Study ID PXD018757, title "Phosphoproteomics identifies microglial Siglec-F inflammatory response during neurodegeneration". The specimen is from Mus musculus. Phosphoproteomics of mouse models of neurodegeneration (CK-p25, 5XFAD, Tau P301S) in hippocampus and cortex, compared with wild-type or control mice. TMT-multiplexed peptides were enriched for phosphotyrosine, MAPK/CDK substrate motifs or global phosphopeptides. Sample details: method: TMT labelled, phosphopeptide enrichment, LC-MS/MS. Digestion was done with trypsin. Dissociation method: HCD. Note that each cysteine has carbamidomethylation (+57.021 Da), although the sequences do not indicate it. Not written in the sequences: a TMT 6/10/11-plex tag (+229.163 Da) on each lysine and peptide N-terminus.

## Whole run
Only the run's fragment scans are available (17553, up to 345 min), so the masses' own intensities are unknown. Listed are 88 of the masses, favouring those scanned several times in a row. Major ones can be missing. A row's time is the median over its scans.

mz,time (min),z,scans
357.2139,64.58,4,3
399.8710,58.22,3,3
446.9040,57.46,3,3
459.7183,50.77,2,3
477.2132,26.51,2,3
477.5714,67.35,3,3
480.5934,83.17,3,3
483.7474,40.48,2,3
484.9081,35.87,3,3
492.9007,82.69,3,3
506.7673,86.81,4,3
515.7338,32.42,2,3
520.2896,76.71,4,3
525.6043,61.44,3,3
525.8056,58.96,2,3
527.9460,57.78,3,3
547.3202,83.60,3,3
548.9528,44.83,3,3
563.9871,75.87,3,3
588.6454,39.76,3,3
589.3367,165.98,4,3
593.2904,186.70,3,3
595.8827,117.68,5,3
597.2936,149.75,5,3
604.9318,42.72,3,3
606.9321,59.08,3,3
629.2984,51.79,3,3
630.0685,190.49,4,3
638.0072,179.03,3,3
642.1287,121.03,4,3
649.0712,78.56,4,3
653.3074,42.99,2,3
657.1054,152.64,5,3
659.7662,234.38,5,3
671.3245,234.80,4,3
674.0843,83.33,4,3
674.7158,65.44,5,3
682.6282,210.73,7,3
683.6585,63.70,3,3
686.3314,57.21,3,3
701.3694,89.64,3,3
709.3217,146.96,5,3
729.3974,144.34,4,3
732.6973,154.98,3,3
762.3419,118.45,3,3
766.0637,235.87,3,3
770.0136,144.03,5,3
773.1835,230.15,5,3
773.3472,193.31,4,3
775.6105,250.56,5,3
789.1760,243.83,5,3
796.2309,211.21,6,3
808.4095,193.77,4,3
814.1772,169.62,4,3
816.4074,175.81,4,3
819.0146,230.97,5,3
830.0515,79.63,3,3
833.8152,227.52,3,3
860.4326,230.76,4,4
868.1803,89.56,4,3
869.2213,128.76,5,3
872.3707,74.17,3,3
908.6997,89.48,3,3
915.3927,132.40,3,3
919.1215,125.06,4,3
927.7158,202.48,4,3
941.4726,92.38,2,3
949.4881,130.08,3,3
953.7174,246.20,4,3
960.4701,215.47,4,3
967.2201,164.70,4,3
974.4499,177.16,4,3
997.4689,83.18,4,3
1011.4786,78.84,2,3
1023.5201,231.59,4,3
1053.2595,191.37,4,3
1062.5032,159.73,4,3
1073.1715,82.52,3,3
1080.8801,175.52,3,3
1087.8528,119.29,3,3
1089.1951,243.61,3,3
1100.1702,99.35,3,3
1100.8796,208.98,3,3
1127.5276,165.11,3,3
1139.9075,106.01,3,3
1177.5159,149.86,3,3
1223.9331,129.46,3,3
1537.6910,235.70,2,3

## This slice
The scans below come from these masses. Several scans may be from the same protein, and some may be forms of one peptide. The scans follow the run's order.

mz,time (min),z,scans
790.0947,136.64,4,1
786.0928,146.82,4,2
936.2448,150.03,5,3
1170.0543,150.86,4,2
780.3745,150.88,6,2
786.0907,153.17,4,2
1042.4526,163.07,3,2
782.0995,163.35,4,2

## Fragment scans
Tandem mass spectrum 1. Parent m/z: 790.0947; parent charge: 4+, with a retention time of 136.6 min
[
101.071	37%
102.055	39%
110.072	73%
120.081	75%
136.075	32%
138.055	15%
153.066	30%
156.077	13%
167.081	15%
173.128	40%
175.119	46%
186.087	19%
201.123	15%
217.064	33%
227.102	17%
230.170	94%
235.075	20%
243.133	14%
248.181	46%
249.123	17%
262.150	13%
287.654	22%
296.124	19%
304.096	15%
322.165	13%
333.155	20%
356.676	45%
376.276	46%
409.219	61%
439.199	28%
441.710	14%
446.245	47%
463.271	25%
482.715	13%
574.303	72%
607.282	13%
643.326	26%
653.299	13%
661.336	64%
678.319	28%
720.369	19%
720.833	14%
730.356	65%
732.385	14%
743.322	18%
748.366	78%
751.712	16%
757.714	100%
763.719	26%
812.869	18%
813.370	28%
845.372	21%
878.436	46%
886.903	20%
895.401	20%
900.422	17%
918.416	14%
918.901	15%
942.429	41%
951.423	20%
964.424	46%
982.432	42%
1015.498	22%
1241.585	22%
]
Candidates, best first:
- SEQSSM(+15.99)SIEFGQES(+79.97)PEHSLAM(+15.99)DFSR | high, 95%
Source protein: Microtubule-associated protein 1B (Map1b, P14873)
Explained peaks: 230.170 cleaved tag; 748.366 b5; 120.081 F immonium; 110.072 H immonium; 574.303 b3; 730.356 b5-H2O; 661.336 b4; 409.219 y3; 446.245 b2; 878.436 y8-CH4SO; 964.424 b7-H2O; 175.119 y1; 982.432 b7; 942.429 y8; 102.055 E immonium; 101.071 Q immonium; 678.319 y6-CH4SO; 643.326 b4-H2O; 1241.585 y11-CH4SO; 1015.498 y9-CH4SO; 333.155 internal-FGQ; 895.401 b6; 720.369 a5; 607.282 y5-CH4SO; 262.150 y2; 653.299 y11^2

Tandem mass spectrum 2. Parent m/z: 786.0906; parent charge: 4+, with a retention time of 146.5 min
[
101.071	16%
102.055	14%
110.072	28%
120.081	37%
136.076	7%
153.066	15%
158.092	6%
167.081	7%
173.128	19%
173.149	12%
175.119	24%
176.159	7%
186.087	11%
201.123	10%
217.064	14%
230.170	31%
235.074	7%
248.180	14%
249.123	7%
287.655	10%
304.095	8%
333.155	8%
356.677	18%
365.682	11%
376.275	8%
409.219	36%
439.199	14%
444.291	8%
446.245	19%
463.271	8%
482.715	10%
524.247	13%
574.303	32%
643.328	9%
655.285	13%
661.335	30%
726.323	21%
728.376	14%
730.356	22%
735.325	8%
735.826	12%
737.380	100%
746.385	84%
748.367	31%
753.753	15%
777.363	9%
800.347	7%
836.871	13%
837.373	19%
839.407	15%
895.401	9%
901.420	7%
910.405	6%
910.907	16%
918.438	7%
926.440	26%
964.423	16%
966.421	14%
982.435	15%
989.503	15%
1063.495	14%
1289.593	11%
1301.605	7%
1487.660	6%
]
Against scan 1, this peptide measures about 16.02 Da lighter. The peaks in common include scan 1's b2, b3, b4, b5, b6, b7, y1 and y3.
Candidates, best first:
- SEQSSM(+15.99)SIEFGQES(+79.97)PEHSLAMDFSR | very high, 99%
Source protein: Microtubule-associated protein 1B (Map1b, P14873)
Explained peaks: 120.081 F immonium; 409.219 y3; 574.303 b3; 748.367 b5; 230.170 cleaved tag; 661.335 b4; 110.072 H immonium; 926.440 y8; 175.119 y1; 730.356 b5-H2O; 726.323 y6; 173.128 internal-SI-CO; 446.245 b2; 837.373 y15-H3PO4^2 M+1; 101.071 Q immonium; 964.423 b7-H2O; 982.435 b7; 839.407 y7; 102.055 E immonium; 217.064 internal-SM(+15.99)-H2O; 1063.495 y9; 655.285 y5; 836.871 y15-H3PO4^2; 524.247 y4; 1289.593 y11; 186.087 internal-GQ; 201.123 internal-SI; 643.328 b4-H2O; 895.401 b6; 333.155 internal-FGQ; 235.074 internal-SM(+15.99); 918.438 b7-CH4SO; 1487.660 y13-H3PO4; 158.092 y1-NH3; 910.405 y16-H3PO4^2

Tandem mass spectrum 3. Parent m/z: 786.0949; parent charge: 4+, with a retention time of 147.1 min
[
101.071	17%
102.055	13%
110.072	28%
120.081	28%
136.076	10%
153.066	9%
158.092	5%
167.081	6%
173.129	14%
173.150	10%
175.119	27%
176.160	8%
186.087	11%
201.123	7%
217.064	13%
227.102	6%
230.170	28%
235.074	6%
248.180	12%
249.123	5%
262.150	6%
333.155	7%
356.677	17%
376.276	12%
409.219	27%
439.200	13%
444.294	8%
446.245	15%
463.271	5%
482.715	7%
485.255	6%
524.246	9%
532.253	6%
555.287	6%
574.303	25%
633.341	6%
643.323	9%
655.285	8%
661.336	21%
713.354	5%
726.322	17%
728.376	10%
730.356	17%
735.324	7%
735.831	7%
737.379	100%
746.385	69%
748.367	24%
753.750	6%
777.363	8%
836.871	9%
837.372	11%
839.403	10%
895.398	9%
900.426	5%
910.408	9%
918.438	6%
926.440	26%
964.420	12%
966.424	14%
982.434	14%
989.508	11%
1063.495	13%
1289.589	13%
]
The same precursor as scan 2. Shared peaks include scan 2's y3, y4, y5, y6, y7, y8, y9 and y11.
Candidates, best first:
- SEQSSM(+15.99)SIEFGQES(+79.97)PEHSLAMDFSR | very high, 99%
Source protein: Microtubule-associated protein 1B (Map1b, P14873)
Explained peaks: 110.072 H immonium; 230.170 cleaved tag; 120.081 F immonium; 175.119 y1; 409.219 y3; 926.440 y8; 574.303 b3; 748.367 b5; 661.336 b4; 726.322 y6; 730.356 b5-H2O; 101.071 Q immonium; 446.245 b2; 982.434 b7; 173.129 internal-SI-CO; 102.055 E immonium; 217.064 internal-SM(+15.99)-H2O; 1063.495 y9; 1289.589 y11; 964.420 b7-H2O; 837.372 y15-H3PO4^2 M+1; 186.087 internal-GQ; 839.403 y7; 910.408 y16-H3PO4^2; 895.398 b6; 524.246 y4; 643.323 b4-H2O; 836.871 y15-H3PO4^2; 655.285 y5; 201.123 internal-SI; 333.155 internal-FGQ; 532.253 y9^2; 918.438 b7-CH4SO; 262.150 y2; 633.341 a4; 235.074 internal-SM(+15.99); 227.102 internal-PE; 158.092 y1-NH3

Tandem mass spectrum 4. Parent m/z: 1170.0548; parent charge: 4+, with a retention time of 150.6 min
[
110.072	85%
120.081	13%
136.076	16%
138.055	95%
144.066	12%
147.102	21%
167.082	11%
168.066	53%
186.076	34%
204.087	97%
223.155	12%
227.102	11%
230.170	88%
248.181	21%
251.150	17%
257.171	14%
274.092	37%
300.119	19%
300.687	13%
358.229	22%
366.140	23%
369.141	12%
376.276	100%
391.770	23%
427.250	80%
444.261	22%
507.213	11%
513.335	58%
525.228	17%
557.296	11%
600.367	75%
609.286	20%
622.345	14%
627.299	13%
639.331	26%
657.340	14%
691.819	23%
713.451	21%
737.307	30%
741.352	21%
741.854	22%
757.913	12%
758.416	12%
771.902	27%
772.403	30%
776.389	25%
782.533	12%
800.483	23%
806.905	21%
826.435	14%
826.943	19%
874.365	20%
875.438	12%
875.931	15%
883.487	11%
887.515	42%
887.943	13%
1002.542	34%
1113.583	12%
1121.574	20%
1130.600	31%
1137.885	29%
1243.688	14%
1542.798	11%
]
Candidates, best first:
- QS(+79.97)PDHPTLGASVLHITENGPTEVDYS(+79.97)PSDIQDSSLSHK | moderate, 80%
Source protein: Microtubule-associated protein 1B (Map1b, P14873), if the peptide is right
Explained peaks: 376.276 y1; 230.170 cleaved tag; 110.072 H immonium; 427.250 b2-H3PO4; 600.367 y3; 513.335 y2; 887.515 y6; 1002.542 y7; 1130.600 y8; 772.403 y12^2 M+1; 737.307 b4; 771.902 y12^2; 639.331 b4-H3PO4; 776.389 b5-H3PO4; 800.483 y5; 691.819 b11-H2O^2; 741.854 b12-H2O^2 M+1; 358.229 b1; 444.261 y6^2; 806.905 b13^2; 713.451 y4; 741.352 b12-H2O^2; 874.365 b5; 826.943 b14-H3PO4^2 M+1; 300.119 internal-PSD; 525.228 b2; 251.150 internal-LH; 136.076 Y immonium; 622.345 y9^2; 1243.688 y9; 826.435 b14-H3PO4^2; 257.171 y2^2; 300.687 y3^2; 887.943 y14-H3PO4^2; 223.155 internal-LH-CO; 758.416 b13-H3PO4^2 M+1; 757.913 b13-H3PO4^2; 1113.583 y8-NH3; 875.438 b14^2; 1542.798 y12; 507.213 b2-H2O; 557.296 y8-NH3^2

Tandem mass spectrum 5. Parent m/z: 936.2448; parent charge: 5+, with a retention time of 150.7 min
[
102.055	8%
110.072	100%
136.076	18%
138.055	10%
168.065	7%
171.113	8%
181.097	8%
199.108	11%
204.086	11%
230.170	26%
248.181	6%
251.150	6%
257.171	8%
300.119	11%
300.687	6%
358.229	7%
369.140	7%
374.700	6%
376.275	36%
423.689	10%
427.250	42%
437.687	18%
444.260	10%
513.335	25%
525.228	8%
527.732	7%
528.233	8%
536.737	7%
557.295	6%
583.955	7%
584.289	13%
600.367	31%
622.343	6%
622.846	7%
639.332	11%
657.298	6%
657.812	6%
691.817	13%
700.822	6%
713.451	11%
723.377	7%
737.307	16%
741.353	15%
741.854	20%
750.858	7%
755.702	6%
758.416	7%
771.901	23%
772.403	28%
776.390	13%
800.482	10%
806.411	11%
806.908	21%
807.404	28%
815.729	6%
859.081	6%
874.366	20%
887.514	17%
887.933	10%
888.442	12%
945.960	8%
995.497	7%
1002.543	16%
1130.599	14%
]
Candidates, best first:
- QS(+79.97)PDHPTLGASVLHITENGPTEVDYS(+79.97)PSDIQDSSLSHK | low, 50%
- QS(+79.97)PDHPTLGAS(+79.97)VLHITENGPTEVDYSPSDIQDSSLSHK | very low, 25%
- QS(+79.97)PDHPT(+79.97)LGASVLHITENGPTEVDYSPSDIQDSSLSHK | very low, 20%
These differ only in where the modification sits.
Source protein: Microtubule-associated protein 1B (Map1b, P14873)
Explained peaks (first sequence): 110.072 H immonium; 427.250 b2-H3PO4; 376.275 y1; 600.367 y3; 807.404 b13^2 M+1; 772.403 y12^2 M+1; 230.170 cleaved tag; 513.335 y2; 771.901 y12^2; 806.908 b13^2; 741.854 b12-H2O^2 M+1; 874.366 b5; 136.076 Y immonium; 437.687 b5^2; 887.514 y6; 1002.543 y7; 737.307 b4; 741.353 b12-H2O^2; 1130.599 y8; 691.817 b11-H2O^2; 776.390 b5-H3PO4; 584.289 b14^3 M+1; 300.119 internal-PSD; 639.332 b4-H3PO4; 713.451 y4; 806.411 y13-H3PO4^2; 199.108 internal-PT; 444.260 y6^2; 800.482 y5; 171.113 internal-LG; 181.097 internal-PT-H2O; 525.228 b2; 528.233 b7-H2O^2 M+1; 257.171 y2^2; 102.055 E immonium; 527.732 b7-H2O^2; 723.377 y11^2; 358.229 b1; 583.955 b14^3; 536.737 b7^2; 622.846 y9^2 M+1; 622.343 y9^2; 700.822 b11^2; 300.687 y3^2; 557.295 y8-NH3^2; 251.150 internal-LH

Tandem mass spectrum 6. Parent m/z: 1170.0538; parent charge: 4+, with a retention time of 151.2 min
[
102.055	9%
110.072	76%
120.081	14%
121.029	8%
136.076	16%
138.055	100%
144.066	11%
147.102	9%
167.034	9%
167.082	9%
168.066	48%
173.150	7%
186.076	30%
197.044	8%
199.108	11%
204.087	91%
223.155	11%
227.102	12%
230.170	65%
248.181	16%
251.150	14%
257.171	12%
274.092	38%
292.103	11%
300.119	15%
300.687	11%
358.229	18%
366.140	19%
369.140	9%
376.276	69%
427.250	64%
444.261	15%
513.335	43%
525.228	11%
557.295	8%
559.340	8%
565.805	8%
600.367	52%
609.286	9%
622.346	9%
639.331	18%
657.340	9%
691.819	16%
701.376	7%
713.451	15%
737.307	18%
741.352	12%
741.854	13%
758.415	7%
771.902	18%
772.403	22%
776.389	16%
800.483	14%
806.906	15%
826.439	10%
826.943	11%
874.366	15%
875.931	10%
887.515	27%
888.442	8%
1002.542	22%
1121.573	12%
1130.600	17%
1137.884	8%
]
Candidates, best first:
- QS(+79.97)PDHPTLGAS(+79.97)VLHITENGPTEVDYSPSDIQDSSLSHK | very low, 30%
- QS(+79.97)PDHPTLGASVLHITENGPTEVDYS(+79.97)PSDIQDSSLSHK | very low, 25%
- QS(+79.97)PDHPT(+79.97)LGASVLHITENGPTEVDYSPSDIQDSSLSHK | very low, 25%
These differ only in where the modification sits.
Source protein: Microtubule-associated protein 1B (Map1b, P14873), if the peptide is right
Explained peaks (first sequence): 110.072 H immonium; 376.276 y1; 230.170 cleaved tag; 427.250 b2-H3PO4; 600.367 y3; 513.335 y2; 887.515 y6; 772.403 y12^2 M+1; 1002.542 y7; 771.902 y12^2; 639.331 b4-H3PO4; 358.229 b1; 737.307 b4; 1130.600 y8; 776.389 b5-H3PO4; 691.819 b11-H3PO4^2; 136.076 Y immonium; 300.119 internal-PSD; 444.261 y6^2; 713.451 y4; 874.366 b5; 806.906 y13-NH3^2; 800.483 y5; 251.150 internal-LH; 741.854 b12-H3PO4^2 M+1; 741.352 b12-H3PO4^2; 257.171 y2^2; 199.108 internal-PT; 223.155 internal-LH-CO; 300.687 y3^2; 525.228 b2; 622.346 y9^2; 102.055 E immonium; 557.295 y8-NH3^2; 565.805 y8^2; 888.442 y14-NH3^2

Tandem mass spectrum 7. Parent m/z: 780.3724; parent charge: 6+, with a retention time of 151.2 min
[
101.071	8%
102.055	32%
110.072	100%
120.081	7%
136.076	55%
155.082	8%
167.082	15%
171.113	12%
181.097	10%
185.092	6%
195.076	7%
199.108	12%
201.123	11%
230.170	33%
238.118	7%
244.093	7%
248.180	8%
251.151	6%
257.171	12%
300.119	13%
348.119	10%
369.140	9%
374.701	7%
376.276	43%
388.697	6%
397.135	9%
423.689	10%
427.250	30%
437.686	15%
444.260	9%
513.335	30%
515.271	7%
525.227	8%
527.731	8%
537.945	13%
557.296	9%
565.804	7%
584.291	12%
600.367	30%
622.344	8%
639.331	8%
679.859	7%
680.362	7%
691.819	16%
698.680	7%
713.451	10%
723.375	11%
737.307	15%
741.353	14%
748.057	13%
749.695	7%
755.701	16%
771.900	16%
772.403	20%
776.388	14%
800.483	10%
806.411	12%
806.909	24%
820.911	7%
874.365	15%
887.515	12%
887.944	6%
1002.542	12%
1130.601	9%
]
Candidates, best first:
- QS(+79.97)PDHPT(+79.97)LGASVLHITENGPTEVDYSPSDIQDSSLSHK | moderate, 70%
- QS(+79.97)PDHPTLGAS(+79.97)VLHITENGPTEVDYSPSDIQDSSLSHK | very low, 10%
- QS(+79.97)PDHPTLGASVLHITENGPTEVDYS(+79.97)PSDIQDSSLSHK | very low, 5%
These differ only in where the modification sits.
Source protein: Microtubule-associated protein 1B (Map1b, P14873)
Explained peaks (first sequence): 110.072 H immonium; 136.076 Y immonium; 376.276 y1; 230.170 cleaved tag; 102.055 E immonium; 427.250 b2-H3PO4; 600.367 y3; 513.335 y2; 806.909 y13-NH3^2; 772.403 y12^2 M+1; 691.819 b11-H3PO4^2; 771.900 y12^2; 167.082 internal-SP-H2O; 437.686 b5^2; 737.307 b4; 874.365 b5; 741.353 b12-H3PO4^2; 776.388 b5-H3PO4; 300.119 internal-PSD; 806.411 y13-H2O^2; 887.515 y6; 1002.542 y7; 171.113 internal-LG; 257.171 y2^2; 199.108 internal-PT; 723.375 y11^2; 201.123 internal-SL; 181.097 internal-PT-H2O; 713.451 y4; 800.483 y5; 557.296 y8-NH3^2; 444.260 y6^2; 1130.601 y8; 527.731 b7-H3PO4^2; 622.344 y9^2; 525.227 b2; 101.071 Q immonium; 639.331 b4-H3PO4; 155.082 internal-GP; 565.804 y8^2; 680.362 y10^2 M+1; 679.859 y10^2; 244.093 internal-EN; 388.697 b5-H3PO4^2; 185.092 internal-SP; 251.151 internal-LH; 887.944 y14-H2O^2

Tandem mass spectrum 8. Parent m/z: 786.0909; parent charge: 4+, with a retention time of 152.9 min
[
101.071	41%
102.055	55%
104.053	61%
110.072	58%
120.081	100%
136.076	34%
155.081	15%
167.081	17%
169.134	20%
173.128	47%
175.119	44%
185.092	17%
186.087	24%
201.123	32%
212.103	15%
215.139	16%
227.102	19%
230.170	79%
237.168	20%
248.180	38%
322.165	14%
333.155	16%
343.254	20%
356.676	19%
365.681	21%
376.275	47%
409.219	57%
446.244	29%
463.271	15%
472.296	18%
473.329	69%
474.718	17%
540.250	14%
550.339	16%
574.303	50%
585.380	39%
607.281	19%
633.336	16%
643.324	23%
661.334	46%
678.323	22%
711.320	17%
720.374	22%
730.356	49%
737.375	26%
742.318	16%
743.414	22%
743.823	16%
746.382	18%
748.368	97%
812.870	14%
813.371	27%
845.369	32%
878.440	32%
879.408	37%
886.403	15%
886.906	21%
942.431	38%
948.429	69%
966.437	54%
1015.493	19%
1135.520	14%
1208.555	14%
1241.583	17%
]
The same precursor as scan 2, but 6 min later. A modification may sit on another residue here, which would move the fragments between the two sites. The peaks in common include that scan's b2, b3, b4, b5, y1 and y3.
Candidates, best first:
- SEQSSMSIEFGQES(+79.97)PEHSLAM(+15.99)DFSR | very high, 98%
Source protein: Microtubule-associated protein 1B (Map1b, P14873)
Explained peaks: 120.081 F immonium; 748.368 b5; 230.170 cleaved tag; 948.429 b7-H2O; 104.053 M immonium; 110.072 H immonium; 409.219 y3; 102.055 E immonium; 966.437 b7; 574.303 b3; 730.356 b5-H2O; 173.128 internal-SI-CO; 661.334 b4; 175.119 y1; 101.071 Q immonium; 942.431 y8; 879.408 b6; 878.440 y8-CH4SO; 201.123 internal-SI; 446.244 b2; 186.087 internal-GQ; 643.324 b4-H2O; 678.323 y6-CH4SO; 720.374 a5; 1015.493 y9-CH4SO; 607.281 y5-CH4SO; 227.102 internal-PE; 1241.583 y11-CH4SO; 633.336 a4; 333.155 internal-FGQ; 742.318 y6; 540.250 y9^2; 1208.555 b9

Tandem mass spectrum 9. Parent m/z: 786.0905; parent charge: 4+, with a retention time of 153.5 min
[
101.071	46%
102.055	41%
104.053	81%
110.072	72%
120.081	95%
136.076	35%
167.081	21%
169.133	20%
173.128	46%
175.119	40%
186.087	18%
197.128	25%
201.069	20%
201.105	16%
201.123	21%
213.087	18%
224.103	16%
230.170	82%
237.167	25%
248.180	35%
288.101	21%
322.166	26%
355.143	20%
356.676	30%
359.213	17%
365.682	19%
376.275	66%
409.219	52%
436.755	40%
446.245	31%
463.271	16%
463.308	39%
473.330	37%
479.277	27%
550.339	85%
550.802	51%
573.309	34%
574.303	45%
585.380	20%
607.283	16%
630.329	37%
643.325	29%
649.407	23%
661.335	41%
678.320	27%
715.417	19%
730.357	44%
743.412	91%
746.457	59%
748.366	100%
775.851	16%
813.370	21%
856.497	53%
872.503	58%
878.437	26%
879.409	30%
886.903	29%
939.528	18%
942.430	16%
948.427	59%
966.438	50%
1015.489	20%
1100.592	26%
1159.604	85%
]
Same precursor as scan 2, but 7 min later. A modification may sit on another residue here, which would move the fragments between the two sites. The peaks in common include scan 2's b2, b3, b4, b5, y1 and y3.
Candidates, best first:
- SEQSSMSIEFGQES(+79.97)PEHSLAM(+15.99)DFSR | high, 85%
Source protein: Microtubule-associated protein 1B (Map1b, P14873)
Explained peaks: 748.366 b5; 120.081 F immonium; 230.170 cleaved tag; 104.053 M immonium; 110.072 H immonium; 948.427 b7-H2O; 409.219 y3; 966.438 b7; 101.071 Q immonium; 574.303 b3; 730.357 b5-H2O; 102.055 E immonium; 661.335 b4; 175.119 y1; 446.245 b2; 879.409 b6; 643.325 b4-H2O; 678.320 y6-CH4SO; 878.437 y8-CH4SO; 1015.489 y9-CH4SO; 942.430 y8; 607.283 y5-CH4SO

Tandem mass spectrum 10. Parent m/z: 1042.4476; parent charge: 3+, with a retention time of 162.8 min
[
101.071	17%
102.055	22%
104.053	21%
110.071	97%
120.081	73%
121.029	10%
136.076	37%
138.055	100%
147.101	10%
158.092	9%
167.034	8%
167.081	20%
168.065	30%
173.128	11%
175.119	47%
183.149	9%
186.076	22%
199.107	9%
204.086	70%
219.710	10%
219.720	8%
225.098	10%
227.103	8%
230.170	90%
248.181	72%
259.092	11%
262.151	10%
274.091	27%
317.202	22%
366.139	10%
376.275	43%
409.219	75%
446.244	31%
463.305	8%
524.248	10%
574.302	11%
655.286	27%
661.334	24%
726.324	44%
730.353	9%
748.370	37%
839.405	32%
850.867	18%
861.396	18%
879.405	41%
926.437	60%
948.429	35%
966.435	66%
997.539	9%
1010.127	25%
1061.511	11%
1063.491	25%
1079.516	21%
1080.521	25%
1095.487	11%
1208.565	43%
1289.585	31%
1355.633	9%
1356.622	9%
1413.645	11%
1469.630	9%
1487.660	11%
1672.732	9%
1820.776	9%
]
Compared with scan 9, the neutral mass is about 16.01 Da lighter. Recurring here: scan 9's b2, b3, b4, b5, b6, b7, y1 and y3. Shifted by that mass: scan 9's y8 to 926.437.
Candidates, best first:
- SEQSSMSIEFGQES(+79.97)PEHSLAMDFSR | high, 90%
Source protein: Microtubule-associated protein 1B (Map1b, P14873)
Explained peaks: 110.071 H immonium; 230.170 cleaved tag; 409.219 y3; 120.081 F immonium; 966.435 b7; 926.437 y8; 175.119 y1; 726.324 y6; 1208.565 b9; 879.405 b6; 748.370 b5; 948.429 b7-H2O; 839.405 y7; 446.244 b2; 1289.585 y11; 655.286 y5; 1080.521 b8 M+1; 1063.491 y9; 661.334 b4; 102.055 E immonium; 317.202 b1; 1079.516 b8; 104.053 M immonium; 861.396 b6-H2O; 101.071 Q immonium; 1487.660 y13-H3PO4; 574.302 b3; 1061.511 b8-H2O; 524.248 y4; 225.098 internal-HS; 262.151 y2; 730.353 b5-H2O; 1355.633 b10; 199.107 internal-PE-CO; 1672.732 y15-H3PO4; 158.092 y1-NH3; 227.103 internal-PE

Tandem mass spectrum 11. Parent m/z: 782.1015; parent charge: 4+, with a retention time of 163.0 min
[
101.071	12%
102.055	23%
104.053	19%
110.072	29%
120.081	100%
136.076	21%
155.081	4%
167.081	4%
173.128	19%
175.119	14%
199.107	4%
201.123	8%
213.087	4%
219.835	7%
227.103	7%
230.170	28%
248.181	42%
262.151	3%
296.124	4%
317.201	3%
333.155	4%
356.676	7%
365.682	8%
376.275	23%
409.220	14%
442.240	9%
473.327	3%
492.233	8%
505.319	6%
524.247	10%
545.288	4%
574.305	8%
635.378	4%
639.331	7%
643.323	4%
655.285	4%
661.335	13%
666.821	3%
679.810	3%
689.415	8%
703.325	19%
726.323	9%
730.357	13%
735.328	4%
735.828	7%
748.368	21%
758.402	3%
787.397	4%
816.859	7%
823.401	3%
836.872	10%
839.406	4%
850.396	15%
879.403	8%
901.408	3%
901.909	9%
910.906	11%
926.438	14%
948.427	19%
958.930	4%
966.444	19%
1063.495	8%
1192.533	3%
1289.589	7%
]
The same neutral mass as scan 10, in a different charge state and at about the same time. Recurring here: scan 10's y3, y4, y5, y6, y7, y8, y9 and y11.
Candidates, best first:
- SEQSSMSIEFGQES(+79.97)PEHSLAMDFSR | high, 90%
Source protein: Microtubule-associated protein 1B (Map1b, P14873)
Explained peaks: 120.081 F immonium; 110.072 H immonium; 230.170 cleaved tag; 102.055 E immonium; 748.368 b5; 966.444 b7; 173.128 internal-SI-CO; 948.427 b7-H2O; 104.053 M immonium; 926.438 y8; 409.220 y3; 175.119 y1; 730.357 b5-H2O; 661.335 b4; 101.071 Q immonium; 524.247 y4; 836.872 y15-H3PO4^2; 726.323 y6; 201.123 internal-SI; 879.403 b6; 574.305 b3; 1063.495 y9; 227.103 internal-PE; 1289.589 y11; 333.155 internal-FGQ; 655.285 y5; 839.406 y7; 199.107 internal-PE-CO; 643.323 b4-H2O; 1192.533 y10; 317.201 b1; 262.151 y2; 679.810 y12-H3PO4^2

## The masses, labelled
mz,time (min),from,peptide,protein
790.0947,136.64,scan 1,SEQSSM(+15.99)SIEFGQES(+79.97)PEHSLAM(+15.99)DFSR,Map1b
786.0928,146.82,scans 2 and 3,SEQSSM(+15.99)SIEFGQES(+79.97)PEHSLAMDFSR,Map1b
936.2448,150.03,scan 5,QS(+79.97)PDHPTLGASVLHITENGPTEVDYS(+79.97)PSDIQDSSLSHK (site uncertain),Map1b
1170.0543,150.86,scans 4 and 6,QS(+79.97)PDHPTLGASVLHITENGPTEVDYS(+79.97)PSDIQDSSLSHK (uncertain),"Map1b, if the peptide is right"
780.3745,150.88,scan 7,QS(+79.97)PDHPT(+79.97)LGASVLHITENGPTEVDYSPSDIQDSSLSHK (site uncertain),Map1b
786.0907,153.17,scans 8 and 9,SEQSSMSIEFGQES(+79.97)PEHSLAM(+15.99)DFSR,Map1b
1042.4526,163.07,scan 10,SEQSSMSIEFGQES(+79.97)PEHSLAMDFSR,Map1b
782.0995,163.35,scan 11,SEQSSMSIEFGQES(+79.97)PEHSLAMDFSR,Map1b

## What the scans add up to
- Scans 1, 2, 3, 5, 7, 8, 9, 10 and 11: 2 peptides of Microtubule-associated protein 1B (Map1b, P14873). These scans cover residues 1636-1698 of its 2464 residues. Scans 4 and 6 may belong here too.